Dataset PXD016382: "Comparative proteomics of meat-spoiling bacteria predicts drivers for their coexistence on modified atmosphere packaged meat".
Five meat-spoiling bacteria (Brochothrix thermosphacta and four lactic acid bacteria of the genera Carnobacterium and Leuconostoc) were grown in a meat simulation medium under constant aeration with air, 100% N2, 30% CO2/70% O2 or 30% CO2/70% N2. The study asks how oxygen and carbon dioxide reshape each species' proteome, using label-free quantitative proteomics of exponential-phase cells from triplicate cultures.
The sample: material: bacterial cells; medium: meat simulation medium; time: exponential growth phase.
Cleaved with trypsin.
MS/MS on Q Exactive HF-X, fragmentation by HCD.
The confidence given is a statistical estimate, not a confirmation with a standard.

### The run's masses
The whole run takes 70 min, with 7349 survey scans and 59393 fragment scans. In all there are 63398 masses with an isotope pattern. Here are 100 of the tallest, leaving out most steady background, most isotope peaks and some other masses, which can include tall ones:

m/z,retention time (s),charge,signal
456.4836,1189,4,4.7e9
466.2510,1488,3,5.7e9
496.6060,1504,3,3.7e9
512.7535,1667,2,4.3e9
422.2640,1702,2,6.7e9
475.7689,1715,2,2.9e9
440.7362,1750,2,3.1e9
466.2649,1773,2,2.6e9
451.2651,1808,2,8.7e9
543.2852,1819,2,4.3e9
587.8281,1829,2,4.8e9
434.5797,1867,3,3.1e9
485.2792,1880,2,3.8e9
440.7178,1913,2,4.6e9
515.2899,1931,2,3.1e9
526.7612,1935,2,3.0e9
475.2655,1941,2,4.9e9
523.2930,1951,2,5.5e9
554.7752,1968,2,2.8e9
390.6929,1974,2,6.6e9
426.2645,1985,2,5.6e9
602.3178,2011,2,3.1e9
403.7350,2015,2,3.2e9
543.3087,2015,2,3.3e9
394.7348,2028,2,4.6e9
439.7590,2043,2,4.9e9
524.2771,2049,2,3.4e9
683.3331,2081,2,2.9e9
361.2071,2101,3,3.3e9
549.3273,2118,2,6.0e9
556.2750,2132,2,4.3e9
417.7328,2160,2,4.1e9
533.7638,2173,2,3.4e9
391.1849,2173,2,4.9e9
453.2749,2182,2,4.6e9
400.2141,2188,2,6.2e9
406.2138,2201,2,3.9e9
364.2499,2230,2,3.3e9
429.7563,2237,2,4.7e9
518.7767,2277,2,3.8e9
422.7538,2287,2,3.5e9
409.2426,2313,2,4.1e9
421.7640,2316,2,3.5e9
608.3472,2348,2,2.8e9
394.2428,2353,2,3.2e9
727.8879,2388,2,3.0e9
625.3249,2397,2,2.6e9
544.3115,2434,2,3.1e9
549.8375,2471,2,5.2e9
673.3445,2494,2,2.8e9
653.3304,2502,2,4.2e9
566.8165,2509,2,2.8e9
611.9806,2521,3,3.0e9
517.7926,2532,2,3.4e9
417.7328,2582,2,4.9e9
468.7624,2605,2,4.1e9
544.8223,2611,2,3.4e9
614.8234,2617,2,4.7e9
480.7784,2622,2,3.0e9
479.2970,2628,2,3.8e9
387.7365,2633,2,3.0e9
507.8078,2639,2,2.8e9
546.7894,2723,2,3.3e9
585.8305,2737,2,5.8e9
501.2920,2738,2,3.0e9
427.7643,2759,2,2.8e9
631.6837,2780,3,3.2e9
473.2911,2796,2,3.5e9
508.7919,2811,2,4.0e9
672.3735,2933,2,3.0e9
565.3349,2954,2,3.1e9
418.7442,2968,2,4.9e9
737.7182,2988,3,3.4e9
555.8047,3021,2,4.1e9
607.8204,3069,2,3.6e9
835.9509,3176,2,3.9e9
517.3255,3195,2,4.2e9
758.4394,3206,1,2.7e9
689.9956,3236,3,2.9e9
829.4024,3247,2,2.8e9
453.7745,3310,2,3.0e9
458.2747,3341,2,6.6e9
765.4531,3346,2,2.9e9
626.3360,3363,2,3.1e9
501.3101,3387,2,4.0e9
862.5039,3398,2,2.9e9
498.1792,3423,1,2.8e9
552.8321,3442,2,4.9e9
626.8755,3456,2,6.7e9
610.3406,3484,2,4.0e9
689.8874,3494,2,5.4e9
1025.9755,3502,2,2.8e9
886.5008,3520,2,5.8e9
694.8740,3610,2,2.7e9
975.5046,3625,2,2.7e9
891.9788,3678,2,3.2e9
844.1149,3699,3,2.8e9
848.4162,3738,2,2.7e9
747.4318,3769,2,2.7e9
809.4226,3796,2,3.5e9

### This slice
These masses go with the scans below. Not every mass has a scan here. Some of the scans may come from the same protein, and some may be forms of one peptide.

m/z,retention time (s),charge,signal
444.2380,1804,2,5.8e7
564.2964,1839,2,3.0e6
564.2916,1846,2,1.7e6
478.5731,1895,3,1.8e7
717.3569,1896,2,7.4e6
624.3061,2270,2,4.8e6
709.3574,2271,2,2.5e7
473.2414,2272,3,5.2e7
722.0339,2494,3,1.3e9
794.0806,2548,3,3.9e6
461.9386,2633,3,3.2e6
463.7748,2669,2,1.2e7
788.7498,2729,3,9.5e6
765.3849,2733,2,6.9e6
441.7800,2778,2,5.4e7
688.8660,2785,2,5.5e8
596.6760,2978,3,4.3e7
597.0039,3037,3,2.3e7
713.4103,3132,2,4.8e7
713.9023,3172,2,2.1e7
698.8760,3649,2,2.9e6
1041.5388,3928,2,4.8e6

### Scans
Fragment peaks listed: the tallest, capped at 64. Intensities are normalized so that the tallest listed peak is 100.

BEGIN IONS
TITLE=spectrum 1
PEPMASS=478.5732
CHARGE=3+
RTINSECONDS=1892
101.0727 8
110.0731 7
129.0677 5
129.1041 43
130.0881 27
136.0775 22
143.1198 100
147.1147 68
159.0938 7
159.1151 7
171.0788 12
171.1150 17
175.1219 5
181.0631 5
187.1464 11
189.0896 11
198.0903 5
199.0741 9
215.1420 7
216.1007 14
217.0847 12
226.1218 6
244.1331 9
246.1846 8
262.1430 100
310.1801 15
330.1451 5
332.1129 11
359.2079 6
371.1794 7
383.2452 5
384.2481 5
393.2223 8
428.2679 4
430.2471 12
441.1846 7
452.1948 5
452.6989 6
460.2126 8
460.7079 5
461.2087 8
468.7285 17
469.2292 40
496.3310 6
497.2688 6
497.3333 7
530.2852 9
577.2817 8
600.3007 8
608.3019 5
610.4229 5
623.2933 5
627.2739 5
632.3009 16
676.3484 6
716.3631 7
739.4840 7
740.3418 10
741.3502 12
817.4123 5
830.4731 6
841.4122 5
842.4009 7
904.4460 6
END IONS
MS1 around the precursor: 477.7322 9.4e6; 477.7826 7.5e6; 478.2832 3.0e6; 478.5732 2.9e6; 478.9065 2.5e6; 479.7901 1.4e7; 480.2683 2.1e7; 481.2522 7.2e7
Candidate: GISGTNSTWHM(ox)VK
Confidence: confident, 99%
Annotated peaks: 110.0731 immonium H, 129.1041 y1-H2O, 130.0881 y1-NH3, 143.1198 a2, 147.1147 y1, 159.0938 immonium W, 171.1150 b2, 246.1846 y2, 393.2223 y3, 530.2852 y4, 600.3007 y11-CH4SO²⁺, 623.2933 y11-H2O²⁺, 632.3009 y11²⁺, 716.3631 y5, 817.4123 y6, 904.4460 y7

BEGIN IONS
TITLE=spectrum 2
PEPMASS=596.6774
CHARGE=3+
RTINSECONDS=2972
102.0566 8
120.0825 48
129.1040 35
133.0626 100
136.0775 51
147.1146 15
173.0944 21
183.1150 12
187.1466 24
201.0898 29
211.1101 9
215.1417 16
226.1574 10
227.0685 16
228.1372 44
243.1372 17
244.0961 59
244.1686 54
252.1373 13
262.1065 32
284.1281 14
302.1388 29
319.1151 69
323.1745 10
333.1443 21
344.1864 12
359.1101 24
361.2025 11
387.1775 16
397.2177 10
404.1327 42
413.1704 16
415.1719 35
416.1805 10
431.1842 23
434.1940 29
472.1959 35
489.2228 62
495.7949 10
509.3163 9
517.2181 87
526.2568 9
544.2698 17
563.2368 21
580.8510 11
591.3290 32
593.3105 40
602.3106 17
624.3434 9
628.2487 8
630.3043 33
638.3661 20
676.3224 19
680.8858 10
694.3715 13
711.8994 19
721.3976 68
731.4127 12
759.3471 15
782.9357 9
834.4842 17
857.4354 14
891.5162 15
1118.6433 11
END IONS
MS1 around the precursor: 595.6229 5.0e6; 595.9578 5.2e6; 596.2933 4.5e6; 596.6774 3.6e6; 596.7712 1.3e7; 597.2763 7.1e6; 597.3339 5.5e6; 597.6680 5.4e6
Candidate: INVTLENGLIPDKYAK
Confidence: confident, 99%
Annotated peaks: 102.0566 immonium E, 129.1040 y1-H2O, 136.0775 immonium Y, 147.1146 y1, 211.1101 b2-NH3, 228.1372 b2, 361.2025 y6²⁺, 509.3163 y4, 624.3434 y5, 680.8858 y12²⁺, 721.3976 y6, 731.4127 y13²⁺, 834.4842 y7, 1118.6433 y10

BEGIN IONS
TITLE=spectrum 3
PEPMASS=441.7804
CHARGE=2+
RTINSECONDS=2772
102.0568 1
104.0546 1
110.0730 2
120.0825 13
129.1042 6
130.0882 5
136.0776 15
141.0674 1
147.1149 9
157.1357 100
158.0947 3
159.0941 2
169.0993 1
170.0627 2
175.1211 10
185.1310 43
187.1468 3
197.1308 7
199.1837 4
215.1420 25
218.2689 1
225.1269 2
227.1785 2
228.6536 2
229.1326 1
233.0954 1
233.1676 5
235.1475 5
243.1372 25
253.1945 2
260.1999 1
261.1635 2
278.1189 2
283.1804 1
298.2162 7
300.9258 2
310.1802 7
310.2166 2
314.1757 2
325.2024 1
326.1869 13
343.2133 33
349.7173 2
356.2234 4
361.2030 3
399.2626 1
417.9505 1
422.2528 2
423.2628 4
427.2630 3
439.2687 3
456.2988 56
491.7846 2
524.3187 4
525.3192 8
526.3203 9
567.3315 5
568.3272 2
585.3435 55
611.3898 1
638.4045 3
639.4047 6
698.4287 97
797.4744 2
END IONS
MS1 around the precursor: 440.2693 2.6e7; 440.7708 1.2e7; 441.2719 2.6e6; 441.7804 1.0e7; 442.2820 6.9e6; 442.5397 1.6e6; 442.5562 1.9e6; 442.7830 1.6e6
Candidate: AILELPAR
Confidence: confident, 99%
Annotated peaks: 102.0568 immonium E, 157.1357 a2, 158.0947 y1-NH3, 169.0993 int(PA), 175.1211 y1, 185.1310 b2, 199.1837 int(IL-CO), 215.1420 int(LE-CO), 225.1269 int(LE-H2O), 227.1785 int(IL), 228.6536 y4²⁺, 229.1326 y2-NH3, 243.1372 int(LE), 298.2162 b3, 325.2024 y3-H2O, 326.1869 y3-NH3, 343.2133 y3, 349.7173 y6²⁺, 356.2234 int(ILE), 399.2626 a4, 427.2630 b4, 439.2687 y4-NH3, 456.2988 y4, 567.3315 y5-H2O, 585.3435 y5, 698.4287 y6

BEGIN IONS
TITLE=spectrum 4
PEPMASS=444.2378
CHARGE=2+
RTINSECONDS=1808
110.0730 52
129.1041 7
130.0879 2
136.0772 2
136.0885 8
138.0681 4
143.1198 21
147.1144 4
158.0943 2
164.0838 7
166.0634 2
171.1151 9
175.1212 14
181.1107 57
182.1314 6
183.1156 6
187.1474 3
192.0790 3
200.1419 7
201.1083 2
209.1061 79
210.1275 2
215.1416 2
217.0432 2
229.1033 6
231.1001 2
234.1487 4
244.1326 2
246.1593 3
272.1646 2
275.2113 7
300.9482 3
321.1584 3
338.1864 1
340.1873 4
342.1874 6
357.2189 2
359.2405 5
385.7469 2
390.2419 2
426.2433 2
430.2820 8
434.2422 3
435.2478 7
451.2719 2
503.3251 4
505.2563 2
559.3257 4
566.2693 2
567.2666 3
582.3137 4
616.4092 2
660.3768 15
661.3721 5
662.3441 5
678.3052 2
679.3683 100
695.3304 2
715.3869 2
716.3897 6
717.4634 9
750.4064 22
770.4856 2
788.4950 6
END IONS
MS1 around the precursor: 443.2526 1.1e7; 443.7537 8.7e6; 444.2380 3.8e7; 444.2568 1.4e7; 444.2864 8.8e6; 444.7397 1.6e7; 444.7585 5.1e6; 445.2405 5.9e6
Candidate: HAPMLYR
Confidence: confident, 99%
Annotated peaks: 110.0730 immonium H, 136.0772 immonium Y, 158.0943 y1-NH3, 175.1212 y1, 181.1107 a2, 201.1083 int(PM-CO), 209.1061 b2, 229.1033 int(PM), 321.1584 y2-NH3, 338.1864 y2, 340.1873 y5²⁺, 342.1874 int(PML), 434.2422 y3-NH3, 451.2719 y3, 505.2563 int(PMLY), 582.3137 y4, 662.3441 y5-NH3, 679.3683 y5, 750.4064 y6

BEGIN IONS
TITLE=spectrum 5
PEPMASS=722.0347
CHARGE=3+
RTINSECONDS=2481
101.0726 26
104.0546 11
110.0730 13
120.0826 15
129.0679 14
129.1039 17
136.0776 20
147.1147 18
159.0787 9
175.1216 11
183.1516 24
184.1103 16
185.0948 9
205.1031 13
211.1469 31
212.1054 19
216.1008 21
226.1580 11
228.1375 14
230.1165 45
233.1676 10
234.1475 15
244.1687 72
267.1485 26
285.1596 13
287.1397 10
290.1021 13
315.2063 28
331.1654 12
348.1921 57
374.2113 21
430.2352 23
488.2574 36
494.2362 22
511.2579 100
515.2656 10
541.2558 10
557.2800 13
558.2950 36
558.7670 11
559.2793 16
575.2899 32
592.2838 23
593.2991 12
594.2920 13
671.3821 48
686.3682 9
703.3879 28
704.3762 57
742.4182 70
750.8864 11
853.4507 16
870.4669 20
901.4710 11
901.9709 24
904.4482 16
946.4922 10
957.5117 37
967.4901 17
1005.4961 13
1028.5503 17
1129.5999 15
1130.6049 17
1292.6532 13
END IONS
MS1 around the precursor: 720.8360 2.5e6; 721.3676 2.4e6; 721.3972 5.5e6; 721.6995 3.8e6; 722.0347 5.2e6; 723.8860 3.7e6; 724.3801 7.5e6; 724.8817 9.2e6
Candidate: no peptide assigned

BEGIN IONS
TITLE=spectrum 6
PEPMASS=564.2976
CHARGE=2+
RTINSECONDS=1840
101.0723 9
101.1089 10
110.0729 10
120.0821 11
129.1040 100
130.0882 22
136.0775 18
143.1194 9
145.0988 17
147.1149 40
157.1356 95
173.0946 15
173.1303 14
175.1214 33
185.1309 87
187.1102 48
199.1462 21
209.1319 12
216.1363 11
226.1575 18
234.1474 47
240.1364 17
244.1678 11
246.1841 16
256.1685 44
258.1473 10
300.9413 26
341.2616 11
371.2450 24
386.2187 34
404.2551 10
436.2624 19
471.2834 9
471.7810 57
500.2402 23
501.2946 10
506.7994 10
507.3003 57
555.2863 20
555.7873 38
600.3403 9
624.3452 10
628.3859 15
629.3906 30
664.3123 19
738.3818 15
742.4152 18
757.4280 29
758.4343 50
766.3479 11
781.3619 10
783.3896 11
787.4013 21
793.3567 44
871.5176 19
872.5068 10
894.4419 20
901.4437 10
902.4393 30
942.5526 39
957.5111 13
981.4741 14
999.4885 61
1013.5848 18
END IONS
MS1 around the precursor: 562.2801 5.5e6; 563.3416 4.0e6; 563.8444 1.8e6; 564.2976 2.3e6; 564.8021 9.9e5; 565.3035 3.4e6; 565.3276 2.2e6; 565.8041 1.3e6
Candidate: KPDYGYGISK
Confidence: confident, 99%
Annotated peaks: 101.1089 a1, 129.1040 y1-H2O, 130.0882 y1-NH3, 136.0775 immonium Y, 147.1149 y1, 209.1319 b2-NH3, 216.1363 y2-H2O, 226.1575 b2, 234.1474 y2, 240.1364 int(GIS-H2O), 258.1473 int(GIS), 404.2551 y4, 500.2402 y9²⁺, 555.2863 p-H2O²⁺, 555.7873 p-NH3²⁺, 624.3452 y6, 781.3619 b7, 787.4013 y7, 894.4419 b8, 902.4393 y8, 981.4741 b9, 999.4885 y9

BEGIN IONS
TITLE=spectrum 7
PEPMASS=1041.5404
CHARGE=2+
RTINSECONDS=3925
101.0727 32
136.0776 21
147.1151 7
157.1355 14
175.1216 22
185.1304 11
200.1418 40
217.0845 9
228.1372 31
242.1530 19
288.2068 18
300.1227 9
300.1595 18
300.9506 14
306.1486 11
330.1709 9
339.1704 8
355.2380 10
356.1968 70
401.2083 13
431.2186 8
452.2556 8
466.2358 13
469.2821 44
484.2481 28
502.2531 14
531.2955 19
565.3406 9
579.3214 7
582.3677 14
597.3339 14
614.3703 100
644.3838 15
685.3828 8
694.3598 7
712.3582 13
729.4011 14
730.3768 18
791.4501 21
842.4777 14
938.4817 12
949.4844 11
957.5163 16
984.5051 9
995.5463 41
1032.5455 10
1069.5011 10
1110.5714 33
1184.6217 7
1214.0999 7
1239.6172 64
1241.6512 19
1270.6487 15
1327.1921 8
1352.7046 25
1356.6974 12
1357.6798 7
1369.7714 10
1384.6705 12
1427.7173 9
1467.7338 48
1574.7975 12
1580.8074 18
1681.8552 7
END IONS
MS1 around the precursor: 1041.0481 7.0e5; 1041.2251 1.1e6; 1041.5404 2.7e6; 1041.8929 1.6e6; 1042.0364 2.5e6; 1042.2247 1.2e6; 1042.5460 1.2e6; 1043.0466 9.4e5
Candidate: ALDTTLDIEDGFFLNELR
Confidence: confident, 99%
Annotated peaks: 157.1355 a2, 175.1216 y1, 185.1304 b2, 288.2068 y2, 300.1595 b3, 330.1709 int(LDT), 401.2083 b4, 431.2186 int(LDTT), 484.2481 b5-H2O, 502.2531 b5, 531.2955 y4, 597.3339 b6-H2O, 644.3838 y5, 712.3582 b7-H2O, 730.3768 b7, 791.4501 y6, 949.4844 y16²⁺, 995.5463 y8, 1110.5714 y9, 1239.6172 y10, 1352.7046 y11, 1467.7338 y12, 1580.8074 y13, 1681.8552 y14

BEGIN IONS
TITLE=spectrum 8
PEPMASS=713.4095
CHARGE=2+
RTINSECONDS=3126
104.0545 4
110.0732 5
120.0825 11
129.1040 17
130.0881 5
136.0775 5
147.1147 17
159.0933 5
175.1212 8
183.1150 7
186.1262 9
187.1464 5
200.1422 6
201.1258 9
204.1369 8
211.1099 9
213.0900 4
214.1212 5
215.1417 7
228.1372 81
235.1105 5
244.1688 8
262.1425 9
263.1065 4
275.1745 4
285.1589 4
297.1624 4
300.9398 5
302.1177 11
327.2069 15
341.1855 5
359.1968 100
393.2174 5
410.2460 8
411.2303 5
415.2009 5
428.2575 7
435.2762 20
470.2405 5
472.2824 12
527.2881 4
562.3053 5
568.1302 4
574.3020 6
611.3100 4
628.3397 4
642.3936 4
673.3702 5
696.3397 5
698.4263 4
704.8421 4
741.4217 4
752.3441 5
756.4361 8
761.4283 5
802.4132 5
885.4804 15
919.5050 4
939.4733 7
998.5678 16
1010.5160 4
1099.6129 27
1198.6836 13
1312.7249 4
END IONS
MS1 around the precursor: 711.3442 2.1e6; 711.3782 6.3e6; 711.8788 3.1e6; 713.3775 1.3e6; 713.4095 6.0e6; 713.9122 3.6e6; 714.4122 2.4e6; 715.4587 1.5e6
Compared with scan 2, this peptide measures about 362.21 Da lighter. Recurring here: scan 2's b2 and y1. Shifted by that mass: scan 2's y5 to 262.1425 (y2 here), y6 to 359.1968 (y3 here), y7 to 472.2824 (y4 here), y10 to 756.4361 (y7 here).
Candidate: INVTLENGLIPDK
Confidence: confident, 99%
Annotated peaks: 129.1040 y1-H2O, 130.0881 y1-NH3, 147.1147 y1, 183.1150 int(VT-H2O), 186.1262 int(NV-CO), 187.1464 int(TL-CO), 200.1422 a2, 201.1258 int(VT), 211.1099 b2-NH3, 213.0900 int(PD), 214.1212 int(NV), 215.1417 int(TL), 228.1372 b2, 262.1425 y2, 285.1589 int(NGL), 327.2069 b3, 341.1855 y3-H2O, 359.1968 y3, 410.2460 b4-H2O, 411.2303 b4-NH3, 428.2575 b4, 472.2824 y4, 642.3936 y6, 756.4361 y7, 885.4804 y8, 998.5678 y9, 1099.6129 y10, 1198.6836 y11, 1312.7249 y12

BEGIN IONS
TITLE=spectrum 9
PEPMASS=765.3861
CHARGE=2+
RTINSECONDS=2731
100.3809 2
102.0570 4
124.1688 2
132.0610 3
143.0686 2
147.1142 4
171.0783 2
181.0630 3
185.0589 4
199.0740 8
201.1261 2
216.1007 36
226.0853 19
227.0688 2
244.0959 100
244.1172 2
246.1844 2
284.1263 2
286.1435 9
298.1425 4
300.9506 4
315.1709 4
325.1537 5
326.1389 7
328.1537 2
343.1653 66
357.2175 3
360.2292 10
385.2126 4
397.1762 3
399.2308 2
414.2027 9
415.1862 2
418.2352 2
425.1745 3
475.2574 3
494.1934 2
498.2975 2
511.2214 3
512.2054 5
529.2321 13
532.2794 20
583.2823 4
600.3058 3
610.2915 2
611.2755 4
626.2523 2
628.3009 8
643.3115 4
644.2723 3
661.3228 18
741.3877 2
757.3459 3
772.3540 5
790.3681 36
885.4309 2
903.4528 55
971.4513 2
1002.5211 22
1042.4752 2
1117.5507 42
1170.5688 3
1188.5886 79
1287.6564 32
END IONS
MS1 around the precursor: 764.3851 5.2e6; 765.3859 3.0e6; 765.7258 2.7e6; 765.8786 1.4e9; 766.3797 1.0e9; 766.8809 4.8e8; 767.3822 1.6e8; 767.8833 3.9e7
Candidate: no confident match

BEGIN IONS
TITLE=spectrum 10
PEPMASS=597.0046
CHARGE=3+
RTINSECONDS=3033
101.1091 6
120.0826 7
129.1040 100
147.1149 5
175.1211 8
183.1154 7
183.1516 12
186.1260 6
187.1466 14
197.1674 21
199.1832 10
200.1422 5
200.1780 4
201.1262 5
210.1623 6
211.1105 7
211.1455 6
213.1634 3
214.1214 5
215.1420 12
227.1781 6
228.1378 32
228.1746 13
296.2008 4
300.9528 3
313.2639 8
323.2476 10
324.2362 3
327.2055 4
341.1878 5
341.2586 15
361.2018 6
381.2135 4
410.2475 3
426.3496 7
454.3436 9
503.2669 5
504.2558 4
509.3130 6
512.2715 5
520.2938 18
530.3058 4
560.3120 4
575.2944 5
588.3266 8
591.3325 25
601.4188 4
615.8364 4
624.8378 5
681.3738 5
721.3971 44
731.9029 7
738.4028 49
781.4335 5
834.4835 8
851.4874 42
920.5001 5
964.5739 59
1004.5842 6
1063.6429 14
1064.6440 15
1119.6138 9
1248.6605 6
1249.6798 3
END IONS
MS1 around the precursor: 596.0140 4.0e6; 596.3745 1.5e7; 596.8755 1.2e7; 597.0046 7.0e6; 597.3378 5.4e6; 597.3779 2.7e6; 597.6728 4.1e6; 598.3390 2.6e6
Against scan 2, this peptide measures about 0.98 Da heavier. Shared peaks include scan 2's b2, y1, y4, y6, y6²⁺ and y7. Moved by the same mass, divided by the ion's charge: that scan's y10 to 1119.6138, y12²⁺ to 681.3738, y13²⁺ to 731.9029.
Candidate: INVTLEN(deam)GLIPDKYAK
Confidence: confident, 99%
Annotated peaks: 101.1091 immonium K, 129.1040 y1-H2O, 147.1149 y1, 200.1422 a2, 201.1262 y2-NH3, 211.1105 b2-NH3, 228.1378 b2, 327.2055 b3, 341.1878 int(PDK), 361.2018 y6²⁺, 381.2135 y3, 410.2475 b4-H2O, 509.3130 y4, 560.3120 y10²⁺, 591.3325 p-NH3³⁺, 615.8364 y11-H2O²⁺, 624.8378 y11²⁺, 681.3738 y12²⁺, 721.3971 y6, 731.9029 y13²⁺, 781.4335 y14²⁺, 834.4835 y7, 1004.5842 y9, 1119.6138 y10, 1248.6605 y11

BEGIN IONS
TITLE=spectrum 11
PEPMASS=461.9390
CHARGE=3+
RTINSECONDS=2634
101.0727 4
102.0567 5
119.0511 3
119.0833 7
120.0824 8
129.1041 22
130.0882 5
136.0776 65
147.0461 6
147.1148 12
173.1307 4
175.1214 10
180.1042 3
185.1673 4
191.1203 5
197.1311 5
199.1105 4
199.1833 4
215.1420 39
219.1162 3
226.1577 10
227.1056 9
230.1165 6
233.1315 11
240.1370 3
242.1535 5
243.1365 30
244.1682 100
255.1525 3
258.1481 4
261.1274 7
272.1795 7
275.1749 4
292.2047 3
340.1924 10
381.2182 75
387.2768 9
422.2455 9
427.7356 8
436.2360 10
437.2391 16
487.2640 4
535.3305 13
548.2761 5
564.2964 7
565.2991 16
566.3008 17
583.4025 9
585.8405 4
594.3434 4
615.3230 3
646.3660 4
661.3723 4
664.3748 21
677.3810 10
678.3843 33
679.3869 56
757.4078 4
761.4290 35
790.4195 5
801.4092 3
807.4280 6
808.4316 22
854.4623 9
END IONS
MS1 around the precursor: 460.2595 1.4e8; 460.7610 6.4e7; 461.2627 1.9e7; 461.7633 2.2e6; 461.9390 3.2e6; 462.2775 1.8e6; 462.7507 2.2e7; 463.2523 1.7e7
Candidate: LSEKDIDPVIVR
Confidence: probable, 90%
Annotated peaks: 102.0567 immonium E, 173.1307 a2, 175.1214 y1, 292.2047 y5²⁺, 387.2768 y3, 583.4025 y5, 801.4092 b7
Likely interfering peptide: YPELFQK (2+), giving 147.1148 y1, 261.1274 b2, 275.1749 y2, 422.2455 y3, 535.3305 y4, 664.3748 y5, 761.4290 y6

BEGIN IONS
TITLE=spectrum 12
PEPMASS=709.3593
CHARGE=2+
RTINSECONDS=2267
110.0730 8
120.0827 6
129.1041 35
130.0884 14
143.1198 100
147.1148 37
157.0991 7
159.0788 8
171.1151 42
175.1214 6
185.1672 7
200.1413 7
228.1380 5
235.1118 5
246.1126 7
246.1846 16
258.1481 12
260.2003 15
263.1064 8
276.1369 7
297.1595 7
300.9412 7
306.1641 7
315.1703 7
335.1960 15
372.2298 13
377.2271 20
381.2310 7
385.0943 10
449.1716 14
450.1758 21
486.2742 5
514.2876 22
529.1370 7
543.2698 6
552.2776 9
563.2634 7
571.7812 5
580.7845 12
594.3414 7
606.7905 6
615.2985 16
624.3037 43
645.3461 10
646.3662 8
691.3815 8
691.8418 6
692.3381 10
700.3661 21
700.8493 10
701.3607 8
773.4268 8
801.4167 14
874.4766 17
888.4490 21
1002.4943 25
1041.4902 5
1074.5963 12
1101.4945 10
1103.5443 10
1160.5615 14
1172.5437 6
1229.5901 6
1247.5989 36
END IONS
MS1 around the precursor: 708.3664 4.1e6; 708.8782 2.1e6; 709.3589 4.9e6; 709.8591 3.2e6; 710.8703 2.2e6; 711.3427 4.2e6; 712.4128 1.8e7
Against scan 1, this peptide measures about 15.99 Da lighter. The peaks in common include that scan's b2, y1 and y2. Shifted by that mass: that scan's y3 to 377.2271, y4 to 514.2876, y5 to 700.3661, y6 to 801.4167, y7 to 888.4490.
Candidate: GISGTNSTWHMVK
Confidence: confident, 99%
Annotated peaks: 110.0730 immonium H, 129.1041 y1-H2O, 130.0884 y1-NH3, 143.1198 a2, 147.1148 y1, 159.0788 int(GT), 171.1151 b2, 246.1126 int(SGT), 246.1846 y2, 258.1481 b3, 297.1595 b4-H2O, 315.1703 b4, 377.2271 y3, 514.2876 y4, 543.2698 y9-H2O²⁺, 552.2776 y9²⁺, 571.7812 y10-H2O²⁺, 580.7845 y10²⁺, 615.2985 y11-H2O²⁺, 624.3037 y11²⁺, 700.3661 y5, 700.8493 p-NH3²⁺, 801.4167 y6, 888.4490 y7, 1002.4943 y8, 1041.4902 b10, 1103.5443 y9, 1160.5615 y10, 1229.5901 y11-H2O, 1247.5989 y11

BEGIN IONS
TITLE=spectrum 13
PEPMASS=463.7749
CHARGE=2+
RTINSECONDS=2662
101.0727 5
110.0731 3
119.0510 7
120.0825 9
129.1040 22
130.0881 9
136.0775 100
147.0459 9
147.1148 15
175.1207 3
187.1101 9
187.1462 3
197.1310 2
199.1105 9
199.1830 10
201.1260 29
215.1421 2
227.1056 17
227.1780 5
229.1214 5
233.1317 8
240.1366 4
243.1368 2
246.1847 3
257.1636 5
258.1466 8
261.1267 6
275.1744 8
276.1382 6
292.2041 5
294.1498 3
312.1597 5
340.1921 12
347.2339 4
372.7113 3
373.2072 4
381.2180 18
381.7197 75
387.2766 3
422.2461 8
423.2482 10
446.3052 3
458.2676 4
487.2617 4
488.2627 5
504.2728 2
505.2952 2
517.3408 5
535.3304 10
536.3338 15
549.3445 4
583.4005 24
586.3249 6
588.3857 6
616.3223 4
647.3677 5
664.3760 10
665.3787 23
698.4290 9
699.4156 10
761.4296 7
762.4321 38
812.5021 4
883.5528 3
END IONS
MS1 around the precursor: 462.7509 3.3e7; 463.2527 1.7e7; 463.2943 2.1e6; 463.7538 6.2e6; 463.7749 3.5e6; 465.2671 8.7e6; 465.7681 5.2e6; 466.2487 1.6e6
Against scan 11, this peptide measures about 457.26 Da lighter. Recurring here: that scan's y1, y3, y5 and y5²⁺.
Candidate: DIDPVIVR
Confidence: probable, 90%
Annotated peaks: 175.1207 y1, 201.1260 a2, 229.1214 b2, 257.1636 y2-NH3, 292.2041 y5²⁺, 387.2766 y3, 583.4005 y5, 698.4290 y6
Likely interfering peptide: YPELFQK (2+), giving 147.1148 y1, 261.1267 b2, 275.1744 y2, 422.2461 y3, 535.3304 y4, 664.3760 y5, 761.4296 y6

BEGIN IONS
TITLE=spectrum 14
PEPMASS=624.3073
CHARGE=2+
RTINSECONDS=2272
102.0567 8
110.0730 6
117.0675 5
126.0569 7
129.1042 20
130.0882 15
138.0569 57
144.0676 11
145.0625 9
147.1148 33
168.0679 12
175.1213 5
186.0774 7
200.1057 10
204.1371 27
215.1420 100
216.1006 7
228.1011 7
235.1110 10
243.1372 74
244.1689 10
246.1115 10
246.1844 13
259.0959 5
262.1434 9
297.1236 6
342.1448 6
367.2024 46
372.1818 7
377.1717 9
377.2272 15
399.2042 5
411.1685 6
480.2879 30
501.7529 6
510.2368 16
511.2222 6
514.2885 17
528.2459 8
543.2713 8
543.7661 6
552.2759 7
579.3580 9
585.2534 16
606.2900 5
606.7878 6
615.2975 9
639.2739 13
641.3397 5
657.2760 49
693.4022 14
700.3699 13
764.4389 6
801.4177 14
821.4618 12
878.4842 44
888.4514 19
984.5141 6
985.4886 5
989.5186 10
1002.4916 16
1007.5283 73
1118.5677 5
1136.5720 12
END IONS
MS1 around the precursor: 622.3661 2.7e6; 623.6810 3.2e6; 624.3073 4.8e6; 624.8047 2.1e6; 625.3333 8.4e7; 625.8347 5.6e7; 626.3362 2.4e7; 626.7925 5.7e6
Relative to scan 12, this peptide measures about 170.10 Da lighter. The two peak together, so the shorter may have broken off the longer in the ion source. The peaks in common include that scan's y2, y3, y4, y5, y6, y7, y8 and y9²⁺. Shifted by that mass: scan 12's b4 to 145.0625 (b2 here).
Candidate: SGTNSTWHMVK
Confidence: confident, 99%
Annotated peaks: 110.0730 immonium H, 117.0675 a2, 129.1042 y1-H2O, 130.0882 y1-NH3, 145.0625 b2, 147.1148 y1, 228.1011 b3-H2O, 246.1115 b3, 246.1844 y2, 342.1448 b4-H2O, 377.2272 y3, 501.7529 y8²⁺, 514.2885 y4, 543.2713 y9-H2O²⁺, 543.7661 y9-NH3²⁺, 552.2759 y9²⁺, 615.2975 p-H2O²⁺, 700.3699 y5, 801.4177 y6, 888.4514 y7, 1002.4916 y8

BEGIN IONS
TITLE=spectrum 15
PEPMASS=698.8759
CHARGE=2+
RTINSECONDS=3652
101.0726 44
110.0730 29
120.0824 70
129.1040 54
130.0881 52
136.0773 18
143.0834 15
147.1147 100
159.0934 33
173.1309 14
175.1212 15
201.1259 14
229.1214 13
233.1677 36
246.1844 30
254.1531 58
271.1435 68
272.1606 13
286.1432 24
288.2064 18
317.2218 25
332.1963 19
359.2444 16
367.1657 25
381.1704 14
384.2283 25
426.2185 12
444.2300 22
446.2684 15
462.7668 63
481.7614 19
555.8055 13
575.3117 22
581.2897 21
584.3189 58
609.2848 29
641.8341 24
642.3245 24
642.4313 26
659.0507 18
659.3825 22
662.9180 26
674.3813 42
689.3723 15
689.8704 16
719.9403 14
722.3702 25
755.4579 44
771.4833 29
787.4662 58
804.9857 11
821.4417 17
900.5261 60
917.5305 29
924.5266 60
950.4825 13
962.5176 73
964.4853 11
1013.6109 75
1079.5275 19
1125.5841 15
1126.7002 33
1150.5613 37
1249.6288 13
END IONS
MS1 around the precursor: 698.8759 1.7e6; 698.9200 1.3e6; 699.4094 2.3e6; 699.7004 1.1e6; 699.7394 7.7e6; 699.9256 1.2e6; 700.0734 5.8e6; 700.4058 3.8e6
Candidate: GTIYPLLTMMEK
Confidence: possible, 55%
Annotated peaks: 129.1040 y1-H2O, 130.0881 y1-NH3, 136.0773 immonium Y, 147.1147 y1, 254.1531 b3-H2O, 272.1606 b3, 481.7614 y8²⁺, 689.8704 p-H2O²⁺, 962.5176 y8, 1125.5841 y9
Likely interfering peptide: AAQILEEGLLALR (2+), giving 143.0834 b2, 175.1212 y1, 271.1435 b3, 288.2064 y2, 359.2444 y3, 384.2283 b4, 771.4833 y7, 900.5261 y8, 1013.6109 y9, 1126.7002 y10

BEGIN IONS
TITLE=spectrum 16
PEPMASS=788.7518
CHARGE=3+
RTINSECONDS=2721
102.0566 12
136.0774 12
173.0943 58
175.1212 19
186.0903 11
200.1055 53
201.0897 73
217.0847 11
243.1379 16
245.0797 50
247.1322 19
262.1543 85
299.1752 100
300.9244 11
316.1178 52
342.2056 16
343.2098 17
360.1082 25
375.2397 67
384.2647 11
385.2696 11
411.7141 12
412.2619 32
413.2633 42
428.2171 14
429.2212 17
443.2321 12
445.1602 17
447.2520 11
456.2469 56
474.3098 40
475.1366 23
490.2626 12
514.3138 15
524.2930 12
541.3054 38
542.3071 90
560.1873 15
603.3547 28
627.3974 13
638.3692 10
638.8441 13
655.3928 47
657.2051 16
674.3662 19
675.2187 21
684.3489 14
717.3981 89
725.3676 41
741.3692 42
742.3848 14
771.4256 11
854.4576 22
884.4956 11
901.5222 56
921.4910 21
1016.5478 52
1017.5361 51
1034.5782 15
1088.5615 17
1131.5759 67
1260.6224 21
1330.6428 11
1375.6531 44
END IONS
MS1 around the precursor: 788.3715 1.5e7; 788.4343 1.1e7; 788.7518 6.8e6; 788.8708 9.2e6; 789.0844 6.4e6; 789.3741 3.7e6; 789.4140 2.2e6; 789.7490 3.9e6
Candidate: KANEPANPVINQAYIGPMPPDK
Confidence: confident, 99%
Annotated peaks: 102.0566 immonium E, 136.0774 immonium Y, 411.7141 b8²⁺, 443.2321 b4, 456.2469 y4, 638.8441 b12²⁺, 674.3662 b13²⁺, 684.3489 y6, 725.3676 b7, 741.3692 y7, 854.4576 y8, 921.4910 b9, 1034.5782 b10, 1088.5615 y10
Likely interfering peptide: AEDEDDLANEVISR (2+), giving 175.1212 y1, 201.0897 b2, 262.1543 y2, 316.1178 b3, 375.2397 y3, 445.1602 b4, 474.3098 y4, 560.1873 b5, 603.3547 y5, 675.2187 b6, 717.3981 y6, 901.5222 y8, 1016.5478 y9, 1131.5759 y10, 1260.6224 y11, 1375.6531 y12

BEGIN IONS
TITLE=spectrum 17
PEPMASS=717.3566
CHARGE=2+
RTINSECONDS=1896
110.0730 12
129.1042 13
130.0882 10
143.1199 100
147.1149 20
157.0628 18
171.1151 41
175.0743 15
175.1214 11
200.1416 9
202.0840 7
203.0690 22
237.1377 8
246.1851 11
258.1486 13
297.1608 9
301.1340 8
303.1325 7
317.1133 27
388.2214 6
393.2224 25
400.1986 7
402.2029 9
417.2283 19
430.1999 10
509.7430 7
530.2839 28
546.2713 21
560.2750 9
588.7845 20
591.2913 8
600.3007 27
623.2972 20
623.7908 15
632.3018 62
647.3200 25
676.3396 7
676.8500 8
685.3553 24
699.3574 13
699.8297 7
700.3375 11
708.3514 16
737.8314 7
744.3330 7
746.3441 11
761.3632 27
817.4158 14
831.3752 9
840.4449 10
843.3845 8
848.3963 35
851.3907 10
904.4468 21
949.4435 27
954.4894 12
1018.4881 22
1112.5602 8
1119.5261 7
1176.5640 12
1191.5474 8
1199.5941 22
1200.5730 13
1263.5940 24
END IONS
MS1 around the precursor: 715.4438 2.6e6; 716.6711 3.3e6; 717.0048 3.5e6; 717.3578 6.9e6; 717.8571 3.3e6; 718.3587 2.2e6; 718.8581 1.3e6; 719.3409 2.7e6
The same neutral mass as scan 1, in a different charge state and at about the same time. Shared peaks include that scan's b2, y1, y2, y3, y4, y6, y7 and y11²⁺.
Candidate: GISGTNSTWHM(ox)VK
Confidence: confident, 99%
Annotated peaks: 110.0730 immonium H, 129.1042 y1-H2O, 130.0882 y1-NH3, 143.1199 a2, 147.1149 y1, 171.1151 b2, 202.0840 int(NS), 246.1851 y2, 258.1486 b3, 297.1608 b4-H2O, 303.1325 int(TNS), 393.2224 y3, 530.2839 y4, 560.2750 y9²⁺, 588.7845 y10²⁺, 600.3007 y11-CH4SO²⁺, 623.2972 y11-H2O²⁺, 623.7908 y11-NH3²⁺, 632.3018 y11²⁺, 685.3553 p-CH4SO²⁺, 700.3375 b8-H2O, 708.3514 p-H2O²⁺, 817.4158 y6, 840.4449 y7-CH4SO, 904.4468 y7, 954.4894 y8-CH4SO, 1018.4881 y8, 1112.5602 y10-CH4SO, 1176.5640 y10, 1199.5941 y11-CH4SO, 1263.5940 y11
Likely interfering peptide: SDNLQVHYNGATSNTENQR (3+), giving 175.1214 y1, 203.0690 b2, 317.1133 b3, 417.2283 y3, 430.1999 b4, 546.2713 y4, 647.3200 y5, 761.3632 y6, 848.3963 y7, 949.4435 y8, 1191.5474 y11

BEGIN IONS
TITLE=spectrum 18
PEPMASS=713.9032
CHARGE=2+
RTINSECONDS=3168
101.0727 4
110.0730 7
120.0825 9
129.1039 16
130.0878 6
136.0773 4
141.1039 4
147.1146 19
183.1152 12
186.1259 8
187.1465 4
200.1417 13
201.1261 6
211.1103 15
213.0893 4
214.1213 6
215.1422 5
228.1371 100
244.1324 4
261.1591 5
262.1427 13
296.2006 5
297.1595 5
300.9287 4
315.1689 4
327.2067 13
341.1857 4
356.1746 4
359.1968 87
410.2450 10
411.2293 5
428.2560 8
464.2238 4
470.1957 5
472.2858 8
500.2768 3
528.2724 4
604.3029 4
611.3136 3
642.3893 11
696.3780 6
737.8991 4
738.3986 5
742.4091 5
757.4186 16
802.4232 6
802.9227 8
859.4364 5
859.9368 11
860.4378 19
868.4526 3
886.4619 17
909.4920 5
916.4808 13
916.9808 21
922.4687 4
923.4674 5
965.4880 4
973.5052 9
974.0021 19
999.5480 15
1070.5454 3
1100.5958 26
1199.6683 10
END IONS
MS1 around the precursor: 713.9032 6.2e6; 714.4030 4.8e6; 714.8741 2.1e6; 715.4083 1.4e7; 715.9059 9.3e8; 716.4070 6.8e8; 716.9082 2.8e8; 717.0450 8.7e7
Compared with scan 8, the neutral mass is about 0.99 Da heavier. The peaks in common include scan 8's b2, b3, b4, y1, y2, y3, y4 and y6. Moved by the same mass: scan 8's y7 to 757.4186, y8 to 886.4619, y9 to 999.5480, y10 to 1100.5958, y11 to 1199.6683.
Candidate: INVTLEN(deam)GLIPDK
Confidence: confident, 99%
Annotated peaks: 129.1039 y1-H2O, 130.0878 y1-NH3, 147.1146 y1, 183.1152 int(VT-H2O), 186.1259 int(NV-CO), 187.1465 int(TL-CO), 200.1417 a2, 201.1261 int(VT), 211.1103 b2-NH3, 213.0893 int(PD), 214.1213 int(NV), 215.1422 int(TL), 228.1371 b2, 244.1324 y2-H2O, 262.1427 y2, 297.1595 int(NVT-H2O), 315.1689 int(NVT), 327.2067 b3, 341.1857 y3-H2O, 359.1968 y3, 410.2450 b4-H2O, 411.2293 b4-NH3, 428.2560 b4, 472.2858 y4, 500.2768 y9²⁺, 642.3893 y6, 757.4186 y7, 868.4526 y8-H2O, 886.4619 y8, 999.5480 y9, 1100.5958 y10, 1199.6683 y11

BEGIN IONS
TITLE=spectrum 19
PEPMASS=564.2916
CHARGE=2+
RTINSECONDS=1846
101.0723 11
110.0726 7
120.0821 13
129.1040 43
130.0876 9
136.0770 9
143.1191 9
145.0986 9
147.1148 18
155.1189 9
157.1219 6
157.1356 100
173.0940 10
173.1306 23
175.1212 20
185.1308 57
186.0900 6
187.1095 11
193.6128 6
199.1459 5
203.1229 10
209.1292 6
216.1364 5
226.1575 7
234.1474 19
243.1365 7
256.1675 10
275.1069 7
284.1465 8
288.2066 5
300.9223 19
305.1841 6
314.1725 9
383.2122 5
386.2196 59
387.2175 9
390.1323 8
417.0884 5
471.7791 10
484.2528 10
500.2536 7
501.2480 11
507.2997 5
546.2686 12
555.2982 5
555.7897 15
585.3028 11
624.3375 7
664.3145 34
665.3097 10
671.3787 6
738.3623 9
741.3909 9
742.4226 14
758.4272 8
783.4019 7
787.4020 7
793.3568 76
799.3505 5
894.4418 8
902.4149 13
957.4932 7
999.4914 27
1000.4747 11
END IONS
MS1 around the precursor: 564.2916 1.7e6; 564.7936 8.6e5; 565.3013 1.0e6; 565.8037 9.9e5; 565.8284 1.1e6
The same precursor as scan 6 and at about the same time. The peaks in common include that scan's b2, b8, y1, y2, y6, y7 and y9.
Candidate: KPDYGYGISK
Confidence: probable, 90%
Annotated peaks: 129.1040 y1-H2O, 130.0876 y1-NH3, 136.0770 immonium Y, 147.1148 y1, 209.1292 b2-NH3, 216.1364 y2-H2O, 226.1575 b2, 234.1474 y2, 387.2175 y4-NH3, 500.2536 y9²⁺, 555.2982 p-H2O²⁺, 555.7897 p-NH3²⁺, 624.3375 y6, 787.4020 y7, 894.4418 b8, 902.4149 y8, 999.4914 y9

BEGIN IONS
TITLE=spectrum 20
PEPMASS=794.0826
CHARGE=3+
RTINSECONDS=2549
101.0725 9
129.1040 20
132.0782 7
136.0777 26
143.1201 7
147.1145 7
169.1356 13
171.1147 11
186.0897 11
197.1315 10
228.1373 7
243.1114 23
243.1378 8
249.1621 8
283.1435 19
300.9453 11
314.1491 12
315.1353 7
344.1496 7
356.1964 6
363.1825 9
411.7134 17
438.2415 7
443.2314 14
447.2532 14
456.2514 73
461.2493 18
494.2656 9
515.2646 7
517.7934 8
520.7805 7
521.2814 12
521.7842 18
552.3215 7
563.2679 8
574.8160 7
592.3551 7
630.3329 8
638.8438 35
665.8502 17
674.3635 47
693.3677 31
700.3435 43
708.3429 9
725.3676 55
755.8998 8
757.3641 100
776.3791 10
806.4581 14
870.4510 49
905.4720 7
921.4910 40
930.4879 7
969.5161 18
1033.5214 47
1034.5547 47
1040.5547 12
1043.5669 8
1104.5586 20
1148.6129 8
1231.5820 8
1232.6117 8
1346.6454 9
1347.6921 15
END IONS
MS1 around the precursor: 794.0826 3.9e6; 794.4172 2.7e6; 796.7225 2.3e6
Relative to scan 16, this peptide measures about 15.99 Da heavier. The peaks in common include that scan's b4, b7, b8²⁺, b9, b12²⁺, b13²⁺ and y4. Shifted by that mass: scan 16's y6 to 700.3435, y7 to 757.3641, y8 to 870.4510, y10 to 1104.5586.
Candidate: KANEPANPVINQAYIGPM(ox)PPDK
Confidence: confident, 99%
Annotated peaks: 101.0725 immonium Q, 129.1040 y1-H2O, 136.0777 immonium Y, 143.1201 int(IG-CO), 147.1145 y1, 169.1356 int(PV-CO), 171.1147 int(IG), 186.0897 int(AN), 197.1315 int(PV), 228.1373 int(IN), 243.1114 int(NQ), 283.1435 int(PAN), 314.1491 int(NQA), 315.1353 int(ANE), 356.1964 int(INQ), 363.1825 b7²⁺, 411.7134 b8²⁺, 438.2415 y4-H2O, 443.2314 b4, 456.2514 y4, 461.2493 b9²⁺, 517.7934 b10²⁺, 552.3215 int(PVINQ), 574.8160 b11²⁺, 592.3551 int(PANPVI), 630.3329 b12-NH3²⁺, 638.8438 b12²⁺, 665.8502 b13-NH3²⁺, 674.3635 b13²⁺, 693.3677 y7-CH4SO, 700.3435 y6, 708.3429 b7-NH3, 725.3676 b7, 755.8998 b14²⁺, 757.3641 y7, 870.4510 y8, 921.4910 b9, 969.5161 y18²⁺, 1033.5214 y9, 1040.5547 y10-CH4SO, 1104.5586 y10, 1148.6129 b11, 1232.6117 y11, 1346.6454 y12

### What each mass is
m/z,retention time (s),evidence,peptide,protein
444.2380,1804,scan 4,HAPMLYR,Phospholipid-binding protein (A0A9Q3XT96)
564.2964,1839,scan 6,KPDYGYGISK,PadR family transcriptional regulator (A0A9Q3SWG6)
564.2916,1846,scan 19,KPDYGYGISK,PadR family transcriptional regulator (A0A9Q3SWG6)
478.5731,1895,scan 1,GISGTNSTWHM(ox)VK,Phospholipid-binding protein (A0A9Q3XT96)
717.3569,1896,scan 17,GISGTNSTWHM(ox)VK,Phospholipid-binding protein (A0A9Q3XT96)
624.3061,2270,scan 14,SGTNSTWHMVK,Phospholipid-binding protein (A0A9Q3XT96)
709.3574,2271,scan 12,GISGTNSTWHMVK,Phospholipid-binding protein (A0A9Q3XT96)
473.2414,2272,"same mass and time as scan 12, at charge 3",GISGTNSTWHMVK,Phospholipid-binding protein (A0A9Q3XT96)
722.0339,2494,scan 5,no label,-
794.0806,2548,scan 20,KANEPANPVINQAYIGPM(ox)PPDK,Phospholipid-binding protein (A0A9Q3XT96)
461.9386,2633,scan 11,LSEKDIDPVIVR,Glycerol uptake facilitator protein (A0ABM9UZ33)
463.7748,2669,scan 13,DIDPVIVR,Glycerol uptake facilitator protein (A0ABM9UZ33)
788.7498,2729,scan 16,KANEPANPVINQAYIGPMPPDK,Phospholipid-binding protein (A0A9Q3XT96)
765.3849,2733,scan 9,no label,-
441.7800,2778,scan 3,AILELPAR,Phospholipid-binding protein (A0A9Q3XT96)
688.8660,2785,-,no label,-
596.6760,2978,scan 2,INVTLENGLIPDKYAK,Phospholipid-binding protein (A0A9Q3XT96)
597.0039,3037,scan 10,INVTLEN(deam)GLIPDKYAK,Phospholipid-binding protein (A0A9Q3XT96)
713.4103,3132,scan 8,INVTLENGLIPDK,Phospholipid-binding protein (A0A9Q3XT96)
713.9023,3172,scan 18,INVTLEN(deam)GLIPDK,Phospholipid-binding protein (A0A9Q3XT96)
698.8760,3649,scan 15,GTIYPLLTMMEK (uncertain),"PadR family transcriptional regulator (A0A9Q3SWG6), if the peptide is right"
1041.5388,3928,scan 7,ALDTTLDIEDGFFLNELR,Phospholipid-binding protein (A0A9Q3XT96)

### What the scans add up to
- Scans 1, 2, 3, 4, 7, 8, 10, 12, 14, 16, 17, 18 and 20: 8 peptides of Phospholipid-binding protein (C122C_1042, A0A9Q3XT96). These scans cover residues 3-25, 88-122, 132-149 and 160-167 of its 168 residues.
- Scans 11 and 13: 2 peptides of Glycerol uptake facilitator protein (C122C_1867, A0ABM9UZ33). These scans cover residues 108-119 of its 239 residues.